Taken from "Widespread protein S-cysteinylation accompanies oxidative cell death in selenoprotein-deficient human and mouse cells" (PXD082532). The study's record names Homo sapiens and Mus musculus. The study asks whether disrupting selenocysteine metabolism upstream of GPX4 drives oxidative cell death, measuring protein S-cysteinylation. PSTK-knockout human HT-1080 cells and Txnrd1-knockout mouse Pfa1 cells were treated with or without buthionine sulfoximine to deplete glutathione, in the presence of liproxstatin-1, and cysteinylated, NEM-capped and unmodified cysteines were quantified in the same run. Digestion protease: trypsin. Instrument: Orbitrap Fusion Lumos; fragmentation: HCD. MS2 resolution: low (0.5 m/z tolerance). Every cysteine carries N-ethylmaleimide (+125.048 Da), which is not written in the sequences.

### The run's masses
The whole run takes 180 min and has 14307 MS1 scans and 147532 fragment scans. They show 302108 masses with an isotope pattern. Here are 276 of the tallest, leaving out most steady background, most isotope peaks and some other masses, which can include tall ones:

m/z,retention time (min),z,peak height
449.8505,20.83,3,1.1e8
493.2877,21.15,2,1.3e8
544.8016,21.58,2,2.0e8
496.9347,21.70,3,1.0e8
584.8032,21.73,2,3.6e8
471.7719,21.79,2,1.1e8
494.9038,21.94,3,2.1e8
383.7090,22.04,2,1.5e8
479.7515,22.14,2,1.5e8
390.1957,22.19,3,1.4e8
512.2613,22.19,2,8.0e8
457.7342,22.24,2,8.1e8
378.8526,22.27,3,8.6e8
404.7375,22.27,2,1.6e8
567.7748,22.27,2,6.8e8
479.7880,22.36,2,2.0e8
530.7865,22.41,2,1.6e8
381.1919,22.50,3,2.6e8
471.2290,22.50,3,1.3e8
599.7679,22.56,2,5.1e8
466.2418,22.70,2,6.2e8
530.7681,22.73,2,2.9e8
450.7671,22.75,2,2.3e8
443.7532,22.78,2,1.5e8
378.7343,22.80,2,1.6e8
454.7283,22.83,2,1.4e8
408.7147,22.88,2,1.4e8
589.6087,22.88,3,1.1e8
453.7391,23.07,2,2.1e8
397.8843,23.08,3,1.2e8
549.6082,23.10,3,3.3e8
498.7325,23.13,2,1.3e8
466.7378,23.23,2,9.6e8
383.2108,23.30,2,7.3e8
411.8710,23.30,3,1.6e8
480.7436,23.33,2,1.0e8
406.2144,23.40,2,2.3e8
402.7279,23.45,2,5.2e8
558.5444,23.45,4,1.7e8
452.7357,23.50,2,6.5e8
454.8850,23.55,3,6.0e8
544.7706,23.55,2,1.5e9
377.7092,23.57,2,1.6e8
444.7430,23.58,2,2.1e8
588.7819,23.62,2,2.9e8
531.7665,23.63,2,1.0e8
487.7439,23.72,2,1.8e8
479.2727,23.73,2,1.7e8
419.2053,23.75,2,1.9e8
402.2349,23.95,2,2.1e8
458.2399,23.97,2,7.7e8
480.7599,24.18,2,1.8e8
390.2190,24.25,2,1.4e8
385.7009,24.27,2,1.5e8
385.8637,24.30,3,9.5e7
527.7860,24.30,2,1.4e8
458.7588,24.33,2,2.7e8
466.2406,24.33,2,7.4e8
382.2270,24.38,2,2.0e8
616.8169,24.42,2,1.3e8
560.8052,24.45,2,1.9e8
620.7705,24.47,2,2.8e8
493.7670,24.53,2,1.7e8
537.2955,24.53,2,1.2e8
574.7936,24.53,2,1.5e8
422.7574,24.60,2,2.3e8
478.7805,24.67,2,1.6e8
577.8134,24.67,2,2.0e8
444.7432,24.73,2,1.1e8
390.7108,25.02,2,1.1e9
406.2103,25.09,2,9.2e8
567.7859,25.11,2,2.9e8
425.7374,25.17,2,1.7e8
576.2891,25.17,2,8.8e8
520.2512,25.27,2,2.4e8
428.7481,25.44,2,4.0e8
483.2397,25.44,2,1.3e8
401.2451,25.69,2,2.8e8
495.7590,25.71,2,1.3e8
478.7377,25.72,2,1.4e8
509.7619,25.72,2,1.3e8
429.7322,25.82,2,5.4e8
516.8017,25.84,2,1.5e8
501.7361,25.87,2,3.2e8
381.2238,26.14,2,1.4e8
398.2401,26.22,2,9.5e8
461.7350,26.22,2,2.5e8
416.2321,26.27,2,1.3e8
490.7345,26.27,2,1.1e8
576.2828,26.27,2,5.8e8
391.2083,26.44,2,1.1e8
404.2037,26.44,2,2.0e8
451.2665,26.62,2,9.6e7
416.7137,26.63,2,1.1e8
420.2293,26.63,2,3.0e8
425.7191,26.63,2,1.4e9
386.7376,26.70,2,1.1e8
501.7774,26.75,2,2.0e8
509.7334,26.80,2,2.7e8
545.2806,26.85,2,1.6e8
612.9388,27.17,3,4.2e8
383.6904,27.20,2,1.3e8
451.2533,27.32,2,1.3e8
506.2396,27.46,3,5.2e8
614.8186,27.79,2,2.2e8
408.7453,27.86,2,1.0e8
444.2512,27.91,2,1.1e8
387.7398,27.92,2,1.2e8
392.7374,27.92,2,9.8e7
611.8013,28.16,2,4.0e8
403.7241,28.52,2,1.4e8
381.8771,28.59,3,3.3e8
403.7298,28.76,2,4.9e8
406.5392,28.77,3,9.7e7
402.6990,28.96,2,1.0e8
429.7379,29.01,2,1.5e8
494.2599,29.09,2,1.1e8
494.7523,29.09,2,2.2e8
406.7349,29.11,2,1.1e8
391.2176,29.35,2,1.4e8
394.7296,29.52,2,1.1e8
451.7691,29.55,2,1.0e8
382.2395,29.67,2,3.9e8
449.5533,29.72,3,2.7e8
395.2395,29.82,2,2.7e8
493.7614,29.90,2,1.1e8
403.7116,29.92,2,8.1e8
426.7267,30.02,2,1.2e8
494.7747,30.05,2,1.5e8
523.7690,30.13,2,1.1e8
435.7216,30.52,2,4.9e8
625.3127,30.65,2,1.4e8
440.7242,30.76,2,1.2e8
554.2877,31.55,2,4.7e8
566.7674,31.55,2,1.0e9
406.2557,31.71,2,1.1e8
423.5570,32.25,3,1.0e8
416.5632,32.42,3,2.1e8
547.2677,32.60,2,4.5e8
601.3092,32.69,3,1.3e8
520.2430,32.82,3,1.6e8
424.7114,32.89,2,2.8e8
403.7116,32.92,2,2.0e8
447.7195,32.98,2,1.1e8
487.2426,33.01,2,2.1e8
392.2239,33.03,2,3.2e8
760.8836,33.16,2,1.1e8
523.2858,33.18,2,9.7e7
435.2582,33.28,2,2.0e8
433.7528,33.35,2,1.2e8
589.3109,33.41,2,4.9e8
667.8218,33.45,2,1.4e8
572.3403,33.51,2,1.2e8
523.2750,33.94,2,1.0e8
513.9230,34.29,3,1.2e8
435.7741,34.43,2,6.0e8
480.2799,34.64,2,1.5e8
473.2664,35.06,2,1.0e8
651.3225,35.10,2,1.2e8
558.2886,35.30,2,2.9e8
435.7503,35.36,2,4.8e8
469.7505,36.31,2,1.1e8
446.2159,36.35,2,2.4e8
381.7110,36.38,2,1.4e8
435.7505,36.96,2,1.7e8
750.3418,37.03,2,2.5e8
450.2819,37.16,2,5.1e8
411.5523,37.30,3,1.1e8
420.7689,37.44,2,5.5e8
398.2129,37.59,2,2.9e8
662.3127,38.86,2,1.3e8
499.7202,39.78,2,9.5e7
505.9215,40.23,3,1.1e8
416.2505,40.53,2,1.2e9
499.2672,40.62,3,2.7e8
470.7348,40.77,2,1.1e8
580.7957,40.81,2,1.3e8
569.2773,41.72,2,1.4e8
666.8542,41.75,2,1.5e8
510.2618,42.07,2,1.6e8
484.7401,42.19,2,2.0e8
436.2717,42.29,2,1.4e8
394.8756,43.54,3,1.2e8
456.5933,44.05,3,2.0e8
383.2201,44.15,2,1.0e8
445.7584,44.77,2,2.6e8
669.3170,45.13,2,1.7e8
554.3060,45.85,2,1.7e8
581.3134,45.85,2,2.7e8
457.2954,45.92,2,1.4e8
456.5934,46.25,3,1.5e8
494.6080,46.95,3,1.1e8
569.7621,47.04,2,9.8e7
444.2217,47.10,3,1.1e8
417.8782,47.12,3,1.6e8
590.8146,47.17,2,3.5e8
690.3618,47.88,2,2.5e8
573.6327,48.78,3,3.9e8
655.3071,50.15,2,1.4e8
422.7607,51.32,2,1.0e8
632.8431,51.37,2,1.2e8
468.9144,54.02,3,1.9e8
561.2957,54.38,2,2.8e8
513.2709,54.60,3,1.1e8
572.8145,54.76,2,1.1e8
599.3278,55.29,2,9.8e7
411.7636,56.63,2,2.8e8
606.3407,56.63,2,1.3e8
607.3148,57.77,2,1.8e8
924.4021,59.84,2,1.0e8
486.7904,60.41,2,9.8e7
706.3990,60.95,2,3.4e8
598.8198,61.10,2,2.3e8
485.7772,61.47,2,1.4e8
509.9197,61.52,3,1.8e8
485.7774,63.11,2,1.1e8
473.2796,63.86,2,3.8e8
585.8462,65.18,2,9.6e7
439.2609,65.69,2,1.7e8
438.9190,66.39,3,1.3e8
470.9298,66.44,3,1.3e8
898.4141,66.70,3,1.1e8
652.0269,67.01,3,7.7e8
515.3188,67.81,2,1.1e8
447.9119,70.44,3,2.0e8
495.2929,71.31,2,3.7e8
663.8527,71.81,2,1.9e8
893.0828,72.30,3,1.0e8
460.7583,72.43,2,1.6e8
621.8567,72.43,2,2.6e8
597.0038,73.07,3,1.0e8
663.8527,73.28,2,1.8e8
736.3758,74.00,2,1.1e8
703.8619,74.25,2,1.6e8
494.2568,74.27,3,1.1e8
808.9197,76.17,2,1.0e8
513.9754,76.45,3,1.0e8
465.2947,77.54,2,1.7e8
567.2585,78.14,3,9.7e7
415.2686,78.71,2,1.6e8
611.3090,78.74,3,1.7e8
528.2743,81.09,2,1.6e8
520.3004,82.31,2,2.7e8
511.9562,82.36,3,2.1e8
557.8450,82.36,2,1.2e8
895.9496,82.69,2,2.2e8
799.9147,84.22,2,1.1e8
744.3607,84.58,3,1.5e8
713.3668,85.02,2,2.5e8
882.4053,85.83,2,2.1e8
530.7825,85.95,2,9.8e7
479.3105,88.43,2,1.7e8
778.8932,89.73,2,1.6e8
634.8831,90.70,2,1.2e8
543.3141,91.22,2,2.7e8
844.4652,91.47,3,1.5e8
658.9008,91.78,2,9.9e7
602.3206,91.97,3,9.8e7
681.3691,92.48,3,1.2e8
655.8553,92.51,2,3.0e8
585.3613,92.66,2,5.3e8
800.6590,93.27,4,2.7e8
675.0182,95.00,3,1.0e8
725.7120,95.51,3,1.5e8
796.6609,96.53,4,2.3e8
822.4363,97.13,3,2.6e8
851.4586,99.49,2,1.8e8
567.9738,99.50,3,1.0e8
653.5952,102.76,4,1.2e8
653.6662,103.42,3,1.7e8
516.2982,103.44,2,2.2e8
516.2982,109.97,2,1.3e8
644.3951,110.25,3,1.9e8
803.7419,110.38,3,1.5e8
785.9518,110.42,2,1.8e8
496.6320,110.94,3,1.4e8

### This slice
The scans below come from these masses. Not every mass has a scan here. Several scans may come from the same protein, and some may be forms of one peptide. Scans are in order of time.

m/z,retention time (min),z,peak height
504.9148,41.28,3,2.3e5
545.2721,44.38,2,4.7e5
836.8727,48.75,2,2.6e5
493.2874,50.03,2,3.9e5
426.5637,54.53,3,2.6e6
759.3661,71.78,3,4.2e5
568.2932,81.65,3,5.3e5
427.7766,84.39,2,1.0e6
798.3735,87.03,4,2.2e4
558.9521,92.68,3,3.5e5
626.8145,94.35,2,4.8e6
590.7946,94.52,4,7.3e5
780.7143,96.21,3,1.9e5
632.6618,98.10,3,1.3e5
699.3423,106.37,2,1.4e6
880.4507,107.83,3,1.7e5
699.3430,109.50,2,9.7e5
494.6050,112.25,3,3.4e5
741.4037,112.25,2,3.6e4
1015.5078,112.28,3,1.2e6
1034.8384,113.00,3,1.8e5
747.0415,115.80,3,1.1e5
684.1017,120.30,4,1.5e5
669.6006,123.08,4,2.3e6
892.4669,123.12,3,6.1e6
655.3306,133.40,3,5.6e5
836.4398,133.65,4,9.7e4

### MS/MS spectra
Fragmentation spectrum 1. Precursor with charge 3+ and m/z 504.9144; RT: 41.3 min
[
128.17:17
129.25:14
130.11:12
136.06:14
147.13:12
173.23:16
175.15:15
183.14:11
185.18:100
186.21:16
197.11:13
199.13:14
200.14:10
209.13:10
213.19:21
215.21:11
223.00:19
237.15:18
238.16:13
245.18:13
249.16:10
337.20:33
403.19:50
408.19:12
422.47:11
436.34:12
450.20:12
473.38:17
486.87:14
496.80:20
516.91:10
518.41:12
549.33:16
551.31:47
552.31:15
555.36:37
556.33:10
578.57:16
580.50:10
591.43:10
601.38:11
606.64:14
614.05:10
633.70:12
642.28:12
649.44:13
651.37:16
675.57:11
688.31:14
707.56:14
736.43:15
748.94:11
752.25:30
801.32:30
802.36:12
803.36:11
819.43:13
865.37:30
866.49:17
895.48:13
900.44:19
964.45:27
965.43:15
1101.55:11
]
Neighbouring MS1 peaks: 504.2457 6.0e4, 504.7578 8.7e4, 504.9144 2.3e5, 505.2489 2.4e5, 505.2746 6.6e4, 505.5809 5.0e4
Matches:
  VIAQHVLSM(ox)DCR | 99%
Labelled peaks:
| m/z | ion |
|---|---|
| 175.15 | y1 |
| 185.18 | a2 |
| 213.19 | b2 |
| 403.19 | y2 |
| 549.33 | b5 |
| 551.31 | y8^2 |
| 707.56 | y11^2 |
| 752.25 | y5 |
| 865.37 | y6 |
| 866.49 | y6 isotope |
| 964.45 | y7 |
| 965.43 | y7 isotope |
| 1101.55 | y8 |

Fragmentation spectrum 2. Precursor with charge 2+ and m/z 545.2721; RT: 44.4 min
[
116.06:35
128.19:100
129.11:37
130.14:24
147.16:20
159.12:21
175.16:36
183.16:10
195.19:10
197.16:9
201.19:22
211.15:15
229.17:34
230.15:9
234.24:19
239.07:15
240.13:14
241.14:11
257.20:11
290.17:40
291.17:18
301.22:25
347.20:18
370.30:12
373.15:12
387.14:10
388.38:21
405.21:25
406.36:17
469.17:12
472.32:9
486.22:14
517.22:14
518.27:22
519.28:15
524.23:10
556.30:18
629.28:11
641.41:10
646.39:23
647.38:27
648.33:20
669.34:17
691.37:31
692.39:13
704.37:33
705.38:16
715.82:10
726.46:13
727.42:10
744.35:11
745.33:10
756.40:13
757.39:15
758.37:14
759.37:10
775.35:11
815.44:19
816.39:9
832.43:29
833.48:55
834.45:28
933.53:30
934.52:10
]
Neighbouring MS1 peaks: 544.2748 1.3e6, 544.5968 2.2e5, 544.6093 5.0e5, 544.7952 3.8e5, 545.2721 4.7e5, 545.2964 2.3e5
Matches: no peptide assigned

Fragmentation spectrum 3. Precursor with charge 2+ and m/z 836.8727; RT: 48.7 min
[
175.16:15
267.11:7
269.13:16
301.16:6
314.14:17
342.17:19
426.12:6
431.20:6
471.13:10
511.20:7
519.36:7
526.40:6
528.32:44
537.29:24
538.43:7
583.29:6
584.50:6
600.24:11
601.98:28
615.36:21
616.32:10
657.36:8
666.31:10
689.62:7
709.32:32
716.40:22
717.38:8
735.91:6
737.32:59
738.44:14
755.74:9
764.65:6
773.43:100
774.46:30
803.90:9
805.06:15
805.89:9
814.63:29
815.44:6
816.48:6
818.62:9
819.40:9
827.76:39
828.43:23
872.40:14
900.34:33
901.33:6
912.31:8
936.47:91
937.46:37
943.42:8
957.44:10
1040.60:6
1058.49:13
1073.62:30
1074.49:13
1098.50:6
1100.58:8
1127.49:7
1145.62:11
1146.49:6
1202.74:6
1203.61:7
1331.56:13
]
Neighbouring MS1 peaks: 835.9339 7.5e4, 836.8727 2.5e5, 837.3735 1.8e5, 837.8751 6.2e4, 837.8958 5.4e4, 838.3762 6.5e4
Matches:
  CLEEHYGTSPGQAR | 99%
Labelled peaks:
| m/z | ion |
|---|---|
| 175.16 | y1 |
| 314.14 | a2 |
| 342.17 | b2 |
| 431.20 | y4 |
| 471.13 | b3 |
| 511.20 | y5-NH3 |
| 528.32 | y5 |
| 537.29 | y10^2 |
| 583.29 | b4-NH3 |
| 600.24 | b4 |
| 601.98 | y11^2 |
| 615.36 | y6 |
| 616.32 | y6 isotope |
| 657.36 | y12-H2O^2 |
| 666.31 | y12^2 |
| 709.32 | a5 |
| 716.40 | y7 |
| 717.38 | y7 isotope |
| 737.32 | b5 |
| 738.44 | b5 isotope |
| 773.43 | y8 |
| 774.46 | y8 isotope |
| 827.76 | precursor-H2O^2 |
| 872.40 | a6 |
| 900.34 | b6 |
| 901.33 | b6 isotope |
| 936.47 | y9 |
| 937.46 | y9 isotope |
| 957.44 | b7 |
| 1058.49 | b8 |
| 1073.62 | y10 |
| 1074.49 | y10 isotope |
| 1127.49 | b9-H2O |
| 1145.62 | b9 |
| 1146.49 | b9 isotope |
| 1331.56 | y12 |

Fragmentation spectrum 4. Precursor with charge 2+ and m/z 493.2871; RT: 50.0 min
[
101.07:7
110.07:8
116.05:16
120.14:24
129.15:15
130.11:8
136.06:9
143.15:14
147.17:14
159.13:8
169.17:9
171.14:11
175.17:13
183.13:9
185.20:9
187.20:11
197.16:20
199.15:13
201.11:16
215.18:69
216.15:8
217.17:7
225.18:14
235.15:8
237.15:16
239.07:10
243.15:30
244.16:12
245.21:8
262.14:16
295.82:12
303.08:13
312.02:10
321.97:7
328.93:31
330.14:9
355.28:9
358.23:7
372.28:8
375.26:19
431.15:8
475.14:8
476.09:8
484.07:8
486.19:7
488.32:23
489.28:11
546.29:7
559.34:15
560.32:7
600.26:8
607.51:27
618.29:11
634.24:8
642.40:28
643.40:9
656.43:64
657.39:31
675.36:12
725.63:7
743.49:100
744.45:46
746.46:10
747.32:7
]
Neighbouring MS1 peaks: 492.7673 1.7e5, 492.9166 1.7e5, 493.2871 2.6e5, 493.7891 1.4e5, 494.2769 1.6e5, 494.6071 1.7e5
Matches: not identified

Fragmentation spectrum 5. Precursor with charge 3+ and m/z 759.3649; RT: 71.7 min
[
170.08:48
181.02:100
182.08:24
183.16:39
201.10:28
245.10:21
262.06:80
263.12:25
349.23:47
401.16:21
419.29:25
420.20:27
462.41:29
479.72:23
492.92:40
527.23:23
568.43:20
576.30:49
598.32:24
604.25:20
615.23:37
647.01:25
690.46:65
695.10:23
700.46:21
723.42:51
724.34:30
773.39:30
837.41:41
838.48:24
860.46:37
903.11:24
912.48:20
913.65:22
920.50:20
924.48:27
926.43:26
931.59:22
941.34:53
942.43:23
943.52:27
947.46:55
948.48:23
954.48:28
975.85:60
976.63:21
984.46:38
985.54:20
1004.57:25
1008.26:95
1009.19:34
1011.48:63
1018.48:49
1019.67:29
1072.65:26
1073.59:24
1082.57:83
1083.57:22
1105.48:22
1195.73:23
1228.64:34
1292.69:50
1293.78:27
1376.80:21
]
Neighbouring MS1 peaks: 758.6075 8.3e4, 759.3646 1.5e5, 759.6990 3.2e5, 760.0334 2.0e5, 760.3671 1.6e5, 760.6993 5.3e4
Matches:
  NM(ox)PVNHQFPLASSM(ox)DLLSSR | 99%
Labelled peaks:
| m/z | ion |
|---|---|
| 245.10 | b2-NH3 or y2-NH3 |
| 262.06 | b2 or y2 |
| 349.23 | y3 |
| 419.29 | b7^2 or y7^2 |
| 462.41 | y4 |
| 492.92 | b8^2 |
| 647.01 | y12^2 |
| 690.46 | y6 |
| 837.41 | y7 or b7 |
| 924.48 | y8 |
| 984.46 | b8 |
| 985.54 | b8 isotope |
| 1008.26 | y18^2 or b18^2 |
| 1011.48 | y9 |
| 1072.65 | y19-H2O^2 |
| 1082.57 | y10 |
| 1083.57 | y10 isotope |
| 1195.73 | y11 |
| 1292.69 | y12 |
| 1293.78 | y12 isotope |

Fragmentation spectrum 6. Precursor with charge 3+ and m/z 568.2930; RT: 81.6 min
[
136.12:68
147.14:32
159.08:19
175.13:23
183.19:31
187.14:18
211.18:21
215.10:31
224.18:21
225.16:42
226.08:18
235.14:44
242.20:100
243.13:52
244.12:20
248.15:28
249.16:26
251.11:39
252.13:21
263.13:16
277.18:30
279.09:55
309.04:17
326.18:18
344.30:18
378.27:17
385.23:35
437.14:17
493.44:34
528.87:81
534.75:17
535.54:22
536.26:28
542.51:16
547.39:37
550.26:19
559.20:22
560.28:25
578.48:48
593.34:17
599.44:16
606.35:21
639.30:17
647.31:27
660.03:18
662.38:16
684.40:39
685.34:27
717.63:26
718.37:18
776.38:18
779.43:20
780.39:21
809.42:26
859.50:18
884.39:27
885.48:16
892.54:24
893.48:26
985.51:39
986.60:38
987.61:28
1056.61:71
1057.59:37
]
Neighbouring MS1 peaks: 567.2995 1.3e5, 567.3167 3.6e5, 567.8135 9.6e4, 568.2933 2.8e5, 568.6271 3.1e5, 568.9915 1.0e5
Matches:
  (ac)-NLDYVATSIHEAVTK | 85%
Labelled peaks:
| m/z | ion |
|---|---|
| 136.12 | imm. Y |
| 147.14 | y1 |
| 242.20 | a2 |
| 248.15 | y2 |
| 385.23 | b3 |
| 493.44 | y9^2 |
| 528.87 | y10^2 |
| 547.39 | y5 |
| 578.48 | y11^2 |
| 647.31 | b5 |
| 660.03 | y12^2 |
| 684.40 | y6 |
| 717.63 | y13^2 |
| 718.37 | b6 |
| 884.39 | y8 |
| 885.48 | y8 isotope |
| 985.51 | y9 |
| 1056.61 | y10 |
| 1057.59 | y10 isotope |

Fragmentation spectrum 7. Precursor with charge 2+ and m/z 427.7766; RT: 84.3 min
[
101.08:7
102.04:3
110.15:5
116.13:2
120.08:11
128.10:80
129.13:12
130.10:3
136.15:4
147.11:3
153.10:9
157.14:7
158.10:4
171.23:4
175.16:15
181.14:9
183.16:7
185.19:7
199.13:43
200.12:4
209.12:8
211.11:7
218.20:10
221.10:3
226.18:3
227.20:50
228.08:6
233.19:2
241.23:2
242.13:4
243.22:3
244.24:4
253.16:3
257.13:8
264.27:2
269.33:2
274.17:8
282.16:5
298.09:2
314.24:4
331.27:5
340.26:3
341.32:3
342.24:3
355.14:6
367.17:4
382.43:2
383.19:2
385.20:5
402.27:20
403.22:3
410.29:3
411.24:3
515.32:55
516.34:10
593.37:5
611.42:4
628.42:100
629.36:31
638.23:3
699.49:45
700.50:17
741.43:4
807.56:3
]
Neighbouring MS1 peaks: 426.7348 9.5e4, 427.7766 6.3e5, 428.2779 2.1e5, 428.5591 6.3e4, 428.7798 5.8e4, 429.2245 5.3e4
Matches:
  ILLDRPK | 75%
  ILTGPVVR | 5%
Labelled peaks, assuming the first:
| m/z | ion |
|---|---|
| 147.11 | y1 |
| 199.13 | a2 |
| 209.12 | b2-H2O |
| 226.18 | y2-H2O |
| 227.20 | b2 |
| 244.24 | y2 |
| 340.26 | b3 |
| 515.32 | y4 |
| 516.34 | y4 isotope |
| 593.37 | b5-H2O |
| 628.42 | y5 |
| 629.36 | y5 isotope |
| 741.43 | y6 |

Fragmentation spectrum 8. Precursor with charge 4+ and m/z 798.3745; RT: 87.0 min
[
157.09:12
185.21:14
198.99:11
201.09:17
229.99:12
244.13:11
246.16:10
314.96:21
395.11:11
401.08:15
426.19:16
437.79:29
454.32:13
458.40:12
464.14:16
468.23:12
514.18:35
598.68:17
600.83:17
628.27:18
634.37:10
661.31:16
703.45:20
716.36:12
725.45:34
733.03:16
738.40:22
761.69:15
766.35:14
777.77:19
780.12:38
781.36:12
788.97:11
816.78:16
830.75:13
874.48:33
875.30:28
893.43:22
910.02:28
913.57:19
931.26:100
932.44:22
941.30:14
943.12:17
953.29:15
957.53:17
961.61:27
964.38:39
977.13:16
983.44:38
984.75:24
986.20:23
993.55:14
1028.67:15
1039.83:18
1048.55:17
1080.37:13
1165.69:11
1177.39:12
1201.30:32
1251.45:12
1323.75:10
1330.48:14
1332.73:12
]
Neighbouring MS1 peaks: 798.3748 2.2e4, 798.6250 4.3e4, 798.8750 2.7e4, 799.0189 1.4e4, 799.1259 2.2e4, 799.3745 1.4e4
Matches: not identified

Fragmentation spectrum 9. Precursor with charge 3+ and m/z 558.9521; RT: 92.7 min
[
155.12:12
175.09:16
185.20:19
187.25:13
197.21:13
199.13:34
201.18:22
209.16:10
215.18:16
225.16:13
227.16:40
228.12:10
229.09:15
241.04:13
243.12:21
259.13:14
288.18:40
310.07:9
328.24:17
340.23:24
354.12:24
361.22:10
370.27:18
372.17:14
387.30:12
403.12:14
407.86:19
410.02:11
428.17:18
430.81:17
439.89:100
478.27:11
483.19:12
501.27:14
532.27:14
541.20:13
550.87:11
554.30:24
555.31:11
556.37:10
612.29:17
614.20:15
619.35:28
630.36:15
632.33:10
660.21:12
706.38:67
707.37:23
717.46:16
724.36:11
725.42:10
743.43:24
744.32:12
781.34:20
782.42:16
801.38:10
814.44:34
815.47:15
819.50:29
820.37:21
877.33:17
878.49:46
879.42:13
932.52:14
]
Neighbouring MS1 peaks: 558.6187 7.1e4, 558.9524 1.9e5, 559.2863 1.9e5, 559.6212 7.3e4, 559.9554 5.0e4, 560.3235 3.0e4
Matches:
  ELEEELLLSSEDLR | 99%
Labelled peaks:
| m/z | ion |
|---|---|
| 175.09 | y1 |
| 215.18 | a2 |
| 225.16 | b2-H2O |
| 243.12 | b2 |
| 288.18 | y2 |
| 372.17 | b3 |
| 403.12 | y3 |
| 501.27 | b4 |
| 532.27 | y4 |
| 612.29 | b5-H2O |
| 619.35 | y5 |
| 630.36 | b5 |
| 706.38 | y6 |
| 707.37 | y6 isotope |
| 743.43 | b6 |
| 744.32 | b6 isotope |
| 819.50 | y7 |
| 932.52 | y8 |

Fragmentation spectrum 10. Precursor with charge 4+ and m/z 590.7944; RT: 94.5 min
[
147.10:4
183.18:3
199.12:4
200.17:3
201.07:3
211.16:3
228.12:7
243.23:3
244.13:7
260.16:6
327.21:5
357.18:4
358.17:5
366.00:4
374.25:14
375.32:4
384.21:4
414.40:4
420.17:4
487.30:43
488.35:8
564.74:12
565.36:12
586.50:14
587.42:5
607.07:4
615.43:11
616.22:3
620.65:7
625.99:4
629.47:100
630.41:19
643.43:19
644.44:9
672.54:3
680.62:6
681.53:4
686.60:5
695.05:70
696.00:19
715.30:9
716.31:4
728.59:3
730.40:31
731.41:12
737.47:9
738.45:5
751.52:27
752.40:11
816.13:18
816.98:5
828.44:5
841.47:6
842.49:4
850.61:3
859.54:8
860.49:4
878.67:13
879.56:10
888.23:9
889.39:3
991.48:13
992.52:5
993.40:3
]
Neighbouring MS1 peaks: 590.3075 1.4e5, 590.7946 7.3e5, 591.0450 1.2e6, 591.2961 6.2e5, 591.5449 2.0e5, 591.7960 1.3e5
Matches:
  (ac)-TREGNDLYHEMIESGVINLK | 75%
Labelled peaks:
| m/z | ion |
|---|---|
| 147.10 | y1 |
| 260.16 | y2 |
| 357.18 | y3-NH3 |
| 358.17 | b6^2 |
| 374.25 | y3 |
| 375.32 | y3 isotope |
| 487.30 | y4 |
| 488.35 | y4 isotope |
| 564.74 | b9^2 |
| 629.47 | b10^2 |
| 643.43 | y6 |
| 644.44 | y6 isotope |
| 695.05 | b11^2 |
| 715.30 | b6 |
| 716.31 | b6 isotope |
| 730.40 | y7 |
| 731.41 | y7 isotope |
| 751.52 | b12^2 |
| 816.13 | b13^2 |
| 828.44 | b7 |
| 841.47 | y8-H2O |
| 859.54 | y8 |
| 860.49 | y8 isotope |
| 888.23 | b15^2 |
| 991.48 | b8 |
| 992.52 | b8 isotope |

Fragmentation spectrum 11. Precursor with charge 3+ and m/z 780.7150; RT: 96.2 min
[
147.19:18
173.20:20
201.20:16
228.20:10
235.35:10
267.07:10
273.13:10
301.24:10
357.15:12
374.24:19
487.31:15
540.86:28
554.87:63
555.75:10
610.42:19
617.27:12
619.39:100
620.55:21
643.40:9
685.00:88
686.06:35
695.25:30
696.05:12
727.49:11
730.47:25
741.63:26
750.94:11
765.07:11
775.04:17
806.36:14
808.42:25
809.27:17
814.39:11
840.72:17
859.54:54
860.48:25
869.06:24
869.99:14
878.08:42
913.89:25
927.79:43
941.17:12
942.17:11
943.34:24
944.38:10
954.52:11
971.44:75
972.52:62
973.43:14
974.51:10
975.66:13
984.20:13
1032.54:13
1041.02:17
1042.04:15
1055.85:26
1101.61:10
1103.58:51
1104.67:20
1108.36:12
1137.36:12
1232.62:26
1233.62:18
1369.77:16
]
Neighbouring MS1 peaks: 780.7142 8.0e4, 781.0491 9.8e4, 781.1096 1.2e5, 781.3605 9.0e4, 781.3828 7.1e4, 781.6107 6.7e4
Matches:
  TREGNDLYHEMIESGVINLK and a sodium ion in place of a proton (+21.982 Da), position not fixed by the fragments | 90%
Labelled peaks:
| m/z | ion |
|---|---|
| 147.19 | y1 |
| 374.24 | y3 |
| 487.31 | y4 |
| 554.87 | b9^2 |
| 610.42 | b10-H2O^2 |
| 619.39 | b10^2 |
| 643.40 | y6 |
| 685.00 | b11^2 |
| 695.25 | b6 |
| 696.05 | b6 isotope |
| 730.47 | y7 |
| 775.04 | precursor-H2O^3 |
| 808.42 | b7 |
| 859.54 | y8 |
| 860.48 | y8 isotope |
| 869.06 | b15-H2O^2 |
| 878.08 | b15^2 |
| 927.79 | b16^2 |
| 954.52 | y9-H2O |
| 971.44 | b8 |
| 984.20 | b17^2 |
| 1041.02 | b18^2 |
| 1103.58 | y10 |
| 1104.67 | y10 isotope |
| 1108.36 | b9 |
| 1232.62 | y11 |
| 1233.62 | y11 isotope |
| 1369.77 | y12 |

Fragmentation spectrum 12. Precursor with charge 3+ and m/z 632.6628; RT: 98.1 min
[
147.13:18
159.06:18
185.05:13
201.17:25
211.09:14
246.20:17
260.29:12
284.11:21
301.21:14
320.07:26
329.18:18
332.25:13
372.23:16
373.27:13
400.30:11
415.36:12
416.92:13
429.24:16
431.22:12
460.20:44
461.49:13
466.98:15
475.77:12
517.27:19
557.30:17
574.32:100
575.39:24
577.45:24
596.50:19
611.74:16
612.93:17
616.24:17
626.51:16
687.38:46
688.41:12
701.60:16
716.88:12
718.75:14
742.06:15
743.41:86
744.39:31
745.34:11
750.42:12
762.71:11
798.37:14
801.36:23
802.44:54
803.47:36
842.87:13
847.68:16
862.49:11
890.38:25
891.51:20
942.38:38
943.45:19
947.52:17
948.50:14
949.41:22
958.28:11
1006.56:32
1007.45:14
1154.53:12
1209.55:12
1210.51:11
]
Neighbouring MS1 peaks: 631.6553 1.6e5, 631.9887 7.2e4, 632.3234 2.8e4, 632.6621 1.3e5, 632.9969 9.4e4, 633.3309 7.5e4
Matches:
  KPSFPWFGM(ox)DIGGTLVK | 99%
Labelled peaks:
| m/z | ion |
|---|---|
| 147.13 | y1 |
| 159.06 | imm. W |
| 246.20 | y2 |
| 372.23 | b6^2 |
| 460.20 | b4 or y4 |
| 517.27 | y5 |
| 557.30 | b5 |
| 574.32 | y6 |
| 575.39 | y6 isotope |
| 577.45 | y11^2 |
| 687.38 | y7 |
| 688.41 | y7 isotope |
| 718.75 | b13^2 or y13^2 |
| 743.41 | b6 |
| 744.39 | b6 isotope |
| 802.44 | y8 |
| 803.47 | y8 isotope |
| 890.38 | b7 |
| 947.52 | b8 |
| 949.41 | y9 |
| 1006.56 | y10 |
| 1007.45 | y10 isotope |
| 1209.55 | b10 |
| 1210.51 | b10 isotope |

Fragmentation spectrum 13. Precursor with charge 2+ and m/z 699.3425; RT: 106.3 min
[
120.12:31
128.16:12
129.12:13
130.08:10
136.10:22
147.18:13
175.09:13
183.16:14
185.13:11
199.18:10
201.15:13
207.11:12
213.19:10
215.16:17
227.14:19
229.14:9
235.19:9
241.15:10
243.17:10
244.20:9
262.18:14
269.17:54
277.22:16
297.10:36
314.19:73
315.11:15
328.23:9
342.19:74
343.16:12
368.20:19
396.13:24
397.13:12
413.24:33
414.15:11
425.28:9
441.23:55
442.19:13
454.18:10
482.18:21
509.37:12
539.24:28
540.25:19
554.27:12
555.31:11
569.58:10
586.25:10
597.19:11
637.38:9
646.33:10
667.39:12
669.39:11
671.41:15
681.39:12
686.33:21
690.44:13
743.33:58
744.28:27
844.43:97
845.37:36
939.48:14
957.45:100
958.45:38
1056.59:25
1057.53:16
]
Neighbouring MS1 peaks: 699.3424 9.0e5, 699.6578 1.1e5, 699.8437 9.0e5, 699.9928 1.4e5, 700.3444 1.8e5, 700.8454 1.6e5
Matches:
  CLVLTGFGGYDK | 99%
Labelled peaks:
| m/z | ion |
|---|---|
| 120.12 | imm. F |
| 129.12 | y1-H2O |
| 136.10 | imm. Y |
| 147.18 | y1 |
| 201.15 | a1 |
| 262.18 | y2 |
| 314.19 | a2 |
| 342.19 | b2 |
| 413.24 | a3 |
| 425.28 | y3 |
| 441.23 | b3 |
| 442.19 | b3 isotope |
| 482.18 | y4 |
| 539.24 | y5 |
| 554.27 | b4 |
| 637.38 | b5-H2O |
| 686.33 | y6 |
| 690.44 | precursor-H2O^2 |
| 743.33 | y7 |
| 744.28 | y7 isotope |
| 844.43 | y8 |
| 845.37 | y8 isotope |
| 939.48 | y9-H2O |
| 957.45 | y9 |
| 958.45 | y9 isotope |
| 1056.59 | y10 |
| 1057.53 | y10 isotope |

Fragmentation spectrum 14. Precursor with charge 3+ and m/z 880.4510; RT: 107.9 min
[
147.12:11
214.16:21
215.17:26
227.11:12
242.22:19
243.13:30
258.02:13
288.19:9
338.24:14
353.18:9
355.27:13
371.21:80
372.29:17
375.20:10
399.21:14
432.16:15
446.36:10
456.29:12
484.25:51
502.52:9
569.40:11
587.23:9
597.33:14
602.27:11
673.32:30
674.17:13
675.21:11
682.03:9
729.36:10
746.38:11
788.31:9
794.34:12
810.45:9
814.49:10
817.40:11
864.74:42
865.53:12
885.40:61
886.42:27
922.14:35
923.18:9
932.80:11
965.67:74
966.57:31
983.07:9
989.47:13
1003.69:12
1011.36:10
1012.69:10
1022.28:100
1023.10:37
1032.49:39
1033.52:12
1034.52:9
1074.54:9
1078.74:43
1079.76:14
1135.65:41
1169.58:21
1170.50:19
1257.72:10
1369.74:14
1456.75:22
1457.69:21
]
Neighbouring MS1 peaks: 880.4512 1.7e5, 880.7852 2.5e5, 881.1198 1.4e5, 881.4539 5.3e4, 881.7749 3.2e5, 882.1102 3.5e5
Matches:
  LEQLILSDTGISSLHFPDAGIGCK | 99%
Labelled peaks:
| m/z | ion |
|---|---|
| 147.12 | y1 |
| 215.17 | a2 |
| 243.13 | b2 |
| 353.18 | b3-H2O |
| 371.21 | b3 |
| 372.29 | b3 isotope |
| 375.20 | y2 |
| 432.16 | y3 |
| 456.29 | a4 |
| 484.25 | b4 |
| 569.40 | a5 |
| 597.33 | b5 |
| 602.27 | y5 |
| 673.32 | y6 |
| 674.17 | y6 isotope |
| 788.31 | y7 |
| 864.74 | y16^2 |
| 885.40 | y8 |
| 886.42 | y8 isotope |
| 922.14 | y17^2 |
| 965.67 | y18^2 |
| 1022.28 | y19^2 |
| 1032.49 | y9 |
| 1033.52 | y9 isotope |
| 1078.74 | y20^2 |
| 1169.58 | y10 |
| 1170.50 | y10 isotope |
| 1369.74 | y12 |
| 1456.75 | y13 |
| 1457.69 | y13 isotope |

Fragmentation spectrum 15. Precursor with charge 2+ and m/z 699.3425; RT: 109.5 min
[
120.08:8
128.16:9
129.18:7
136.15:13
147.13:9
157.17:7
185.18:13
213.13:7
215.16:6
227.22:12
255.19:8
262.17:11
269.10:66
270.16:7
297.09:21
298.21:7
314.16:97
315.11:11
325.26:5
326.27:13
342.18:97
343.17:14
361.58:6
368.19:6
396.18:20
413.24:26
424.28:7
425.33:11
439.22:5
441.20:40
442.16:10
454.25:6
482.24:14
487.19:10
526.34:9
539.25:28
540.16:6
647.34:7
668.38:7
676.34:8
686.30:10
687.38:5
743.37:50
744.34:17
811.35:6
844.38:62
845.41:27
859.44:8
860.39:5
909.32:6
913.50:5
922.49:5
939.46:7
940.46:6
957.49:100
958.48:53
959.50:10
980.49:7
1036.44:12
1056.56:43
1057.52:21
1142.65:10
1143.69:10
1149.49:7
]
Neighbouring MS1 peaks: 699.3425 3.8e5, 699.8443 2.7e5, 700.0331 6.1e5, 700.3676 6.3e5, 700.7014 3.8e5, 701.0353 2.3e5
The same precursor as scan 13, but 3 min later. Shared peaks include that scan's y3, y4, y5, y6, y7, y8, y9 and y10.
Matches:
  CLVLTGFGGYDK | 99%
Labelled peaks:
| m/z | ion |
|---|---|
| 120.08 | imm. F |
| 136.15 | imm. Y |
| 147.13 | y1 |
| 262.17 | y2 |
| 314.16 | a2 |
| 342.18 | b2 |
| 413.24 | a3 |
| 425.33 | y3 |
| 441.20 | b3 |
| 442.16 | b3 isotope |
| 482.24 | y4 |
| 526.34 | a4 |
| 539.25 | y5 |
| 540.16 | y5 isotope |
| 668.38 | y6-H2O |
| 686.30 | y6 |
| 687.38 | y6 isotope |
| 743.37 | y7 |
| 744.34 | y7 isotope |
| 844.38 | y8 |
| 845.41 | y8 isotope |
| 859.44 | b7 |
| 860.39 | b7 isotope |
| 939.46 | y9-H2O |
| 957.49 | y9 |
| 958.48 | y9 isotope |
| 1056.56 | y10 |
| 1057.52 | y10 isotope |

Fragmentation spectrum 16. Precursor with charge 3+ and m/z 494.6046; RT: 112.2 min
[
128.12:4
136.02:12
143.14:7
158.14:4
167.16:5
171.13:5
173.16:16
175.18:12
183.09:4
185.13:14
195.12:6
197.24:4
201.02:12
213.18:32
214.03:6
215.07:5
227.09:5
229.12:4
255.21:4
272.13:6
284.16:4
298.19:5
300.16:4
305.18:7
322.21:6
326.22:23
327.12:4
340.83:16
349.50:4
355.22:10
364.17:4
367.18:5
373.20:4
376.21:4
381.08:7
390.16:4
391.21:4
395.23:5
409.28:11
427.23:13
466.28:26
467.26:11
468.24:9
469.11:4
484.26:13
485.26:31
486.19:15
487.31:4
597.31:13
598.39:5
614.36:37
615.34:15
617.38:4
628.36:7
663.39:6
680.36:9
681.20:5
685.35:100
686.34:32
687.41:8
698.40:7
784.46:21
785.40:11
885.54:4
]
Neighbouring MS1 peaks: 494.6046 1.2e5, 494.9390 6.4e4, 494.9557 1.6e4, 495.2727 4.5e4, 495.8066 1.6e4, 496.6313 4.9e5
Matches:
  (ac)-VALTGLTVAEYFR | 90%
Labelled peaks:
| m/z | ion |
|---|---|
| 136.02 | imm. Y |
| 158.14 | y1-NH3 |
| 175.18 | y1 |
| 185.13 | a2 |
| 195.12 | b2-H2O |
| 213.18 | b2 |
| 298.19 | a3 |
| 305.18 | y2-NH3 |
| 322.21 | y2 |
| 326.22 | b3 |
| 340.83 | b7-H2O^2 |
| 409.28 | b4-H2O |
| 427.23 | b4 |
| 466.28 | b5-H2O |
| 484.26 | b5 |
| 485.26 | y3 |
| 597.31 | b6 or y4-NH3 |
| 614.36 | y4 |
| 615.34 | y4 isotope |
| 685.35 | y5 |
| 686.34 | y5 isotope |
| 698.40 | b7 |
| 784.46 | y6 |
| 785.40 | y6 isotope |
| 885.54 | y7 |

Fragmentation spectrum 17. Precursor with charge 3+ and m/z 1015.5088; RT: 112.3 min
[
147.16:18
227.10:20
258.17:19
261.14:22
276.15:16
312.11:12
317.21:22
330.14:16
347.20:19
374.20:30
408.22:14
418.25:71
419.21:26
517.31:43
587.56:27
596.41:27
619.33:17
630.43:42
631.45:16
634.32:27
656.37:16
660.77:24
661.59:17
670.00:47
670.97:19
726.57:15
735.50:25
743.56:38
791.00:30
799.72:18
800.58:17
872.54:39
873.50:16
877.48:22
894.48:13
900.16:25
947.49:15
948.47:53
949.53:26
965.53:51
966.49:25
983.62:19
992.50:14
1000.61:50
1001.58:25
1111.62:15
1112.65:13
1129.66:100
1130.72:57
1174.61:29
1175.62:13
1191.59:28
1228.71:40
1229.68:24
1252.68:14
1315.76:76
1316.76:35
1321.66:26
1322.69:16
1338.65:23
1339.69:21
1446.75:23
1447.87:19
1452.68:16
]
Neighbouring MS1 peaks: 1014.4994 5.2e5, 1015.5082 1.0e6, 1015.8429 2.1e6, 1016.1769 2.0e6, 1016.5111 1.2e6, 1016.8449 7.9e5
Matches:
  QFAPIHAEAPEFMEMSVEQEILVTGIK | 99%
Labelled peaks:
| m/z | ion |
|---|---|
| 147.16 | y1 |
| 258.17 | b2-H2O |
| 276.15 | b2 |
| 317.21 | y3 |
| 330.14 | b3-NH3 |
| 347.20 | b3 |
| 418.25 | y4 |
| 419.21 | y4 isotope |
| 517.31 | y5 |
| 596.41 | b11^2 |
| 630.43 | y6 |
| 631.45 | y6 isotope |
| 670.00 | b12^2 |
| 726.57 | b13-H2O^2 or y7-NH3 |
| 735.50 | b13^2 |
| 743.56 | y7 |
| 791.00 | b14-H2O^2 |
| 872.54 | y8 |
| 873.50 | y8 isotope |
| 877.48 | b8-NH3 |
| 894.48 | b8 |
| 900.16 | b16-H2O^2 or y24^3 |
| 947.49 | b9-H2O |
| 948.47 | b9-NH3 |
| 949.53 | b9-NH3 isotope |
| 965.53 | b9 |
| 966.49 | b9 isotope |
| 983.62 | y9-NH3 or y17-NH3^2 |
| 1000.61 | y9 |
| 1001.58 | y9 isotope |
| 1111.62 | y10-H2O |
| 1129.66 | y10 |
| 1130.72 | y10 isotope |
| 1174.61 | b11-NH3 |
| 1175.62 | b11-NH3 isotope |
| 1191.59 | b11 |
| 1228.71 | y11 |
| 1229.68 | y11 isotope |
| 1315.76 | y12 |
| 1316.76 | y12 isotope |
| 1321.66 | b12-NH3 |
| 1322.69 | b12-NH3 isotope |
| 1338.65 | b12 |
| 1339.69 | b12 isotope |
| 1446.75 | y13 |
| 1447.87 | y13 isotope |
| 1452.68 | b13-NH3 |

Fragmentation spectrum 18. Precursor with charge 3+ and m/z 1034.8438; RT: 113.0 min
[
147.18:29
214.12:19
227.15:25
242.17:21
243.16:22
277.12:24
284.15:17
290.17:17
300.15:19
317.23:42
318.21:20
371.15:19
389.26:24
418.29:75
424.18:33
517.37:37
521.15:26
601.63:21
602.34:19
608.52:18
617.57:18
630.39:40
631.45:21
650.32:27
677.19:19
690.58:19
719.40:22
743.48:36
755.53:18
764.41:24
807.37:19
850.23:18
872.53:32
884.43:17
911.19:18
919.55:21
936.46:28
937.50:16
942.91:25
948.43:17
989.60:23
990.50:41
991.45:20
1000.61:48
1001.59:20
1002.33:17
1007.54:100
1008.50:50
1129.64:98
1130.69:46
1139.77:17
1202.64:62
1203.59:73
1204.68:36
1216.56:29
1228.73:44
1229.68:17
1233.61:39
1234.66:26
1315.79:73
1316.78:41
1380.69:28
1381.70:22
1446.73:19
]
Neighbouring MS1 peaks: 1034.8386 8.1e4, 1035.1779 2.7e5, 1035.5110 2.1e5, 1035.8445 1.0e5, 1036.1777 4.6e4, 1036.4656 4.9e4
Matches:
  (ac)-QFAPIHAEAPEFM(ox)EMSVEQEILVTGIK | 45%
Labelled peaks:
| m/z | ion |
|---|---|
| 147.18 | y1 |
| 242.17 | y2-H2O |
| 243.16 | y2-NH3 |
| 290.17 | a2 |
| 317.23 | y3 |
| 371.15 | b3-H2O |
| 389.26 | b3 |
| 418.29 | y4 |
| 517.37 | y5 |
| 617.57 | b11^2 |
| 630.39 | y6 |
| 631.45 | y6 isotope |
| 719.40 | b6-NH3 |
| 743.48 | y7 |
| 755.53 | b13-H2O^2 |
| 764.41 | b13^2 |
| 807.37 | b7 |
| 872.53 | y8 |
| 919.55 | b8-NH3 |
| 936.46 | b8 |
| 937.50 | b8 isotope |
| 989.60 | b9-H2O |
| 990.50 | b9-NH3 |
| 991.45 | b9-NH3 isotope |
| 1000.61 | y9 |
| 1001.59 | y9 isotope |
| 1007.54 | b9 |
| 1008.50 | b9 isotope |
| 1129.64 | y10 |
| 1130.69 | y10 isotope |
| 1139.77 | y20-H2O^2 |
| 1216.56 | b11-NH3 |
| 1228.73 | y11 |
| 1229.68 | y11 isotope |
| 1233.61 | b11 |
| 1234.66 | b11 isotope |
| 1315.79 | y12 |
| 1316.78 | y12 isotope |
| 1380.69 | b12 |
| 1381.70 | b12 isotope |
| 1446.73 | y13 |

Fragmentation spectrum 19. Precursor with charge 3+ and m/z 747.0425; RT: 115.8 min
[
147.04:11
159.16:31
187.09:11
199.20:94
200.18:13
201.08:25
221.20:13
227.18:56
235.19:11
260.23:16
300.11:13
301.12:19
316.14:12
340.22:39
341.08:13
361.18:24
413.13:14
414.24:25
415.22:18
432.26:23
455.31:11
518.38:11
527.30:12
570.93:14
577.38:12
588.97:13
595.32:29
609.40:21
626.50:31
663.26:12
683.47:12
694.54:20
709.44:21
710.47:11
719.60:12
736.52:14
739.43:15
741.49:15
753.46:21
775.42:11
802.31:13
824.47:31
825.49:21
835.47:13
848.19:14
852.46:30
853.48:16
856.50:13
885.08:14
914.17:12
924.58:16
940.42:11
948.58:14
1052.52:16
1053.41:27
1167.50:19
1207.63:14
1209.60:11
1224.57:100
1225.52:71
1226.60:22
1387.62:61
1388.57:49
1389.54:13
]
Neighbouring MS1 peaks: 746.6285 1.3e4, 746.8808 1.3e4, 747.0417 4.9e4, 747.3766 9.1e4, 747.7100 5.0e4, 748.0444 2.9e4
Matches:
  LILLWNVYGDCDNYATLK | 99%
Labelled peaks:
| m/z | ion |
|---|---|
| 147.04 | y1 |
| 159.16 | imm. W |
| 199.20 | a2 |
| 227.18 | b2 |
| 260.23 | y2 |
| 340.22 | b3 |
| 361.18 | y3 |
| 414.24 | y4-H2O |
| 432.26 | y4 |
| 577.38 | y5-H2O |
| 595.32 | y5 |
| 694.54 | y11^2 |
| 709.44 | y6 |
| 710.47 | y6 isotope |
| 736.52 | b6-NH3 |
| 753.46 | b6 |
| 824.47 | y7 |
| 825.49 | y7 isotope |
| 835.47 | b7-NH3 |
| 852.46 | b7 |
| 853.48 | b7 isotope |
| 940.42 | b15^2 |
| 1052.52 | y8 |
| 1167.50 | y9 |
| 1224.57 | y10 |
| 1225.52 | y10 isotope |
| 1387.62 | y11 |
| 1388.57 | y11 isotope |

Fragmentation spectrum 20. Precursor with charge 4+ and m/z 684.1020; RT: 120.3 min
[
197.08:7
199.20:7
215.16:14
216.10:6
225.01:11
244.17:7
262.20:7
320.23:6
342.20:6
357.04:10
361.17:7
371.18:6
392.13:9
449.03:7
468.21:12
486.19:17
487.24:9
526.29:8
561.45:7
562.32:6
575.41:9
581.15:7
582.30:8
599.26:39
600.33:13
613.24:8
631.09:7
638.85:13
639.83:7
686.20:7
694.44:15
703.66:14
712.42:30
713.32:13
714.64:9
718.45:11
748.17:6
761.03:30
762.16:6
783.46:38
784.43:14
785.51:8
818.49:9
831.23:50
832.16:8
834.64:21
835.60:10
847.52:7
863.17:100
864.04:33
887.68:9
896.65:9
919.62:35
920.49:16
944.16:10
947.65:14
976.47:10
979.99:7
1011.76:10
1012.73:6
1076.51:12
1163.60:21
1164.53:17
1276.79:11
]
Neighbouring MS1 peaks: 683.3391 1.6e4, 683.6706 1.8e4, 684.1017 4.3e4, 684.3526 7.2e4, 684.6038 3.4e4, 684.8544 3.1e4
Matches:
  (ac)-SLQDIIAILGM(ox)DELSEEDKLTVSR | 90%
Labelled peaks:
| m/z | ion |
|---|---|
| 215.16 | a2 |
| 225.01 | b2-H2O |
| 244.17 | y2-H2O |
| 262.20 | y2 |
| 361.17 | y3 |
| 371.18 | b3 |
| 468.21 | b4-H2O |
| 486.19 | b4 |
| 575.41 | y5 |
| 599.26 | b5 |
| 600.33 | b5 isotope |
| 638.85 | y11^2 |
| 694.44 | b6-H2O or y12-H2O^2 |
| 703.66 | y12^2 or y6 |
| 712.42 | b6 |
| 713.32 | b6 isotope |
| 761.03 | y13^2 |
| 783.46 | b7 |
| 784.43 | b7 isotope |
| 818.49 | y7 |
| 831.23 | y22^3 |
| 834.64 | y14^2 |
| 863.17 | y15^2 |
| 896.65 | b8 |
| 919.62 | y16^2 |
| 947.65 | y8 |
| 976.47 | y17^2 |
| 1011.76 | y18^2 |
| 1076.51 | y9 |
| 1163.60 | y10 |
| 1164.53 | y10 isotope |
| 1276.79 | y11 |

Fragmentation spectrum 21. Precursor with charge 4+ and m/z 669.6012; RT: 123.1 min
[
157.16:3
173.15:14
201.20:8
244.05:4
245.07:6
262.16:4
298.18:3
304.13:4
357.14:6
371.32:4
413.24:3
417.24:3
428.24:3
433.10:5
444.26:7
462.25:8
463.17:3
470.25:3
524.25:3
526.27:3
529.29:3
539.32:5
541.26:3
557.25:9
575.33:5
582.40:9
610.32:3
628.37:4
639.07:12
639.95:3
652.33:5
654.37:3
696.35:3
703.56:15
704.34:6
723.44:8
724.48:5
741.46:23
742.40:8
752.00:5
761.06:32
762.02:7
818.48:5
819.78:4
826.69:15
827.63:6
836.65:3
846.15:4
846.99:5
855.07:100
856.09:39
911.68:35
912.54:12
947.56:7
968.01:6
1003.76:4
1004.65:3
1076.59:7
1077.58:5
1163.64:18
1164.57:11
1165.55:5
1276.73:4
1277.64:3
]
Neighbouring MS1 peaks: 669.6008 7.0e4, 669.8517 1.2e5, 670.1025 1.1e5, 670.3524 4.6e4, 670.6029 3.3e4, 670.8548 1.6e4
Relative to scan 20, this peptide measures about 58.00 Da lighter. The peaks in common include that scan's y5, y7, y8, y9, y10, y11, y11^2 and y13^2.
Matches:
  SLQDIIAILGMDELSEEDKLTVSR | 99%
Labelled peaks:
| m/z | ion |
|---|---|
| 157.16 | y1-H2O |
| 173.15 | a2 |
| 201.20 | b2 |
| 262.16 | y2 |
| 462.25 | y4 |
| 463.17 | y4 isotope |
| 557.25 | b5 |
| 575.33 | y5 |
| 582.40 | y10^2 |
| 639.07 | y11^2 |
| 703.56 | y6 or y12^2 |
| 723.44 | b7-H2O |
| 741.46 | b7 |
| 742.40 | b7 isotope |
| 761.06 | y13^2 |
| 818.48 | y7 |
| 826.69 | y14^2 |
| 855.07 | y15^2 |
| 911.68 | y16^2 |
| 947.56 | y8 |
| 968.01 | y17^2 |
| 1003.76 | y18^2 |
| 1076.59 | y9 |
| 1077.58 | y9 isotope |
| 1163.64 | y10 |
| 1164.57 | y10 isotope |
| 1276.73 | y11 |
| 1277.64 | y11 isotope |

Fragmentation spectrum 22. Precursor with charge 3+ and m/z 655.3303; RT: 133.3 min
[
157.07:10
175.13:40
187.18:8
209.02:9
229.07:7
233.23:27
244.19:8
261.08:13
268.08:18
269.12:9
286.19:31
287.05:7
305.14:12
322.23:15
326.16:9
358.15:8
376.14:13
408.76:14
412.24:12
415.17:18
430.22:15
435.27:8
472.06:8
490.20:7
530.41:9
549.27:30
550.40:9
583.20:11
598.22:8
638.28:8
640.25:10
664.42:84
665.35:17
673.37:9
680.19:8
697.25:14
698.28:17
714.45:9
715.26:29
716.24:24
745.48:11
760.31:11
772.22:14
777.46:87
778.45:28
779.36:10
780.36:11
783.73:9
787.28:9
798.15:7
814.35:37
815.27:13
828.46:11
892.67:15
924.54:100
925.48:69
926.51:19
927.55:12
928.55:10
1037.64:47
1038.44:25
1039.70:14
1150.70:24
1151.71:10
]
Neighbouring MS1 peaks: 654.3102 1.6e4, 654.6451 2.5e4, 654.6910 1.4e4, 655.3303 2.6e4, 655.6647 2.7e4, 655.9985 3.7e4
Matches:
  (ac)-DQEGQDVLLFIDNIFR | 80%
Labelled peaks:
| m/z | ion |
|---|---|
| 175.13 | y1 |
| 268.08 | b2-H2O |
| 286.19 | b2 |
| 305.14 | y2-NH3 |
| 322.23 | y2 |
| 358.15 | b6^2 |
| 415.17 | b3 |
| 435.27 | y3 |
| 472.06 | b4 |
| 549.27 | y4 |
| 550.40 | y4 isotope |
| 583.20 | b5-NH3 |
| 664.42 | y5 |
| 665.35 | y5 isotope |
| 697.25 | b6-H2O |
| 698.28 | b6-NH3 |
| 715.26 | b6 |
| 777.46 | y6 |
| 778.45 | y6 isotope |
| 814.35 | b7 |
| 815.27 | b7 isotope |
| 924.54 | y7 |
| 925.48 | y7 isotope |
| 1037.64 | y8 |
| 1038.44 | y8 isotope |
| 1150.70 | y9 |
| 1151.71 | y9 isotope |

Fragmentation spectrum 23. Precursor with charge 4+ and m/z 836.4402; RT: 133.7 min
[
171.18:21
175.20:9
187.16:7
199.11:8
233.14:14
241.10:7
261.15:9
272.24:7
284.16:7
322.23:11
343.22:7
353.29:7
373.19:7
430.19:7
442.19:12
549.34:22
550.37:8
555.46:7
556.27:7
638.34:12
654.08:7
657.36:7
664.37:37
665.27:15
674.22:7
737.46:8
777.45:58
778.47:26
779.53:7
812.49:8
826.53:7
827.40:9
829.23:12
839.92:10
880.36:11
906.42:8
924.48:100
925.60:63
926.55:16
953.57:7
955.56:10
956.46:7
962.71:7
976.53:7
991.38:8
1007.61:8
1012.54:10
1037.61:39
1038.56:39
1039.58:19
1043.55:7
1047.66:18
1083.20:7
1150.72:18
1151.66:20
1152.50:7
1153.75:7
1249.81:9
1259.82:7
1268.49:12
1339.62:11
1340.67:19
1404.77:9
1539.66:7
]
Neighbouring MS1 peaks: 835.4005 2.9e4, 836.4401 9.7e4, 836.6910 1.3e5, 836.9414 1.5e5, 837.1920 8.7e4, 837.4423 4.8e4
Matches:
  VALTGLTVAEYFRDQEGQDVLLFIDNIFR | 99%
Labelled peaks:
| m/z | ion |
|---|---|
| 171.18 | b2 |
| 175.20 | y1 |
| 284.16 | b3 |
| 322.23 | y2 |
| 442.19 | b5 |
| 549.34 | y4 |
| 550.37 | y4 isotope |
| 555.46 | b6 |
| 638.34 | b7-H2O |
| 664.37 | y5 |
| 665.27 | y5 isotope |
| 737.46 | b8-H2O |
| 777.45 | y6 |
| 778.47 | y6 isotope |
| 826.53 | b9 |
| 839.92 | y14^2 or y20^3 |
| 906.42 | y7-H2O |
| 924.48 | y7 |
| 925.60 | y7 isotope |
| 955.56 | b10 |
| 956.46 | b10 isotope |
| 1037.61 | y8 |
| 1038.56 | b19-H2O^2 |
| 1047.66 | b19^2 |
| 1150.72 | y9 |
| 1249.81 | y10 |
| 1340.67 | b24^2 |
| 1404.77 | b13-NH3 |

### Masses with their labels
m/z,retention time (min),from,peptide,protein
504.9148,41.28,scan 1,VIAQHVLSM(ox)DCR,BCAR3
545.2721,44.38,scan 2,no label,-
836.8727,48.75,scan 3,CLEEHYGTSPGQAR,BCAR3
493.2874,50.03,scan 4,no label,-
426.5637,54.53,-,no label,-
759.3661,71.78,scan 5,NM(ox)PVNHQFPLASSM(ox)DLLSSR,BCAR3
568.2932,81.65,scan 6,(ac)-NLDYVATSIHEAVTK,GOT1
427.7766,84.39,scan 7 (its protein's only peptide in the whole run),ILLDRPK (uncertain),"MAPKAPK5, if the peptide is right (rests on one peptide)"
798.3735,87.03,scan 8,no label,-
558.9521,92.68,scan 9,ELEEELLLSSEDLR,BCAR3
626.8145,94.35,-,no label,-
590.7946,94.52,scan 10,(ac)-TREGNDLYHEMIESGVINLK (uncertain),"ATP5F1B, if the peptide is right"
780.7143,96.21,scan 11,TREGNDLYHEMIESGVINLK with a sodium ion in place of a proton (+21.982 Da); the site is not settled,ATP5F1B
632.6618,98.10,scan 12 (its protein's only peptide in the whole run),KPSFPWFGM(ox)DIGGTLVK,PANK3 (rests on one peptide)
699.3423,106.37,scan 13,CLVLTGFGGYDK,VAT1
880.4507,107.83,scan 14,LEQLILSDTGISSLHFPDAGIGCK,TBCE
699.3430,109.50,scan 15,CLVLTGFGGYDK,VAT1
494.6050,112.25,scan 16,(ac)-VALTGLTVAEYFR,ATP5F1B
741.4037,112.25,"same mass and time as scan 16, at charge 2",(ac)-VALTGLTVAEYFR,ATP5F1B
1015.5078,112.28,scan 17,QFAPIHAEAPEFMEMSVEQEILVTGIK,ATP5F1B
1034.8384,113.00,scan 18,(ac)-QFAPIHAEAPEFM(ox)EMSVEQEILVTGIK (only a guess),"ATP5F1B, if the peptide is right"
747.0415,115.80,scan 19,LILLWNVYGDCDNYATLK,SNRNP40
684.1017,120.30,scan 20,(ac)-SLQDIIAILGM(ox)DELSEEDKLTVSR,ATP5F1B
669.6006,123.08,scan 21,SLQDIIAILGMDELSEEDKLTVSR,ATP5F1B
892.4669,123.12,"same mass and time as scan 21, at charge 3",SLQDIIAILGMDELSEEDKLTVSR,ATP5F1B
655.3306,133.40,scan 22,(ac)-DQEGQDVLLFIDNIFR (uncertain),"ATP5F1B, if the peptide is right"
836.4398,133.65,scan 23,VALTGLTVAEYFRDQEGQDVLLFIDNIFR,ATP5F1B

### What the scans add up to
- Scans 1, 3, 5 and 9: 4 peptides of Breast cancer anti-estrogen resistance protein 3 (BCAR3, O75815, Homo sapiens). These scans cover residues 12-31, 137-150, 261-274 and 551-562 of its 825 residues.
- Scans 11, 16, 17, 20, 21 and 23: 5 peptides of ATP synthase F(1) complex subunit beta, mitochondrial (ATP5F1B, P06576, Homo sapiens). These scans cover residues 162-188, 240-259, 282-310 and 433-456 of its 529 residues. Scans 10, 18 and 22 may belong here too.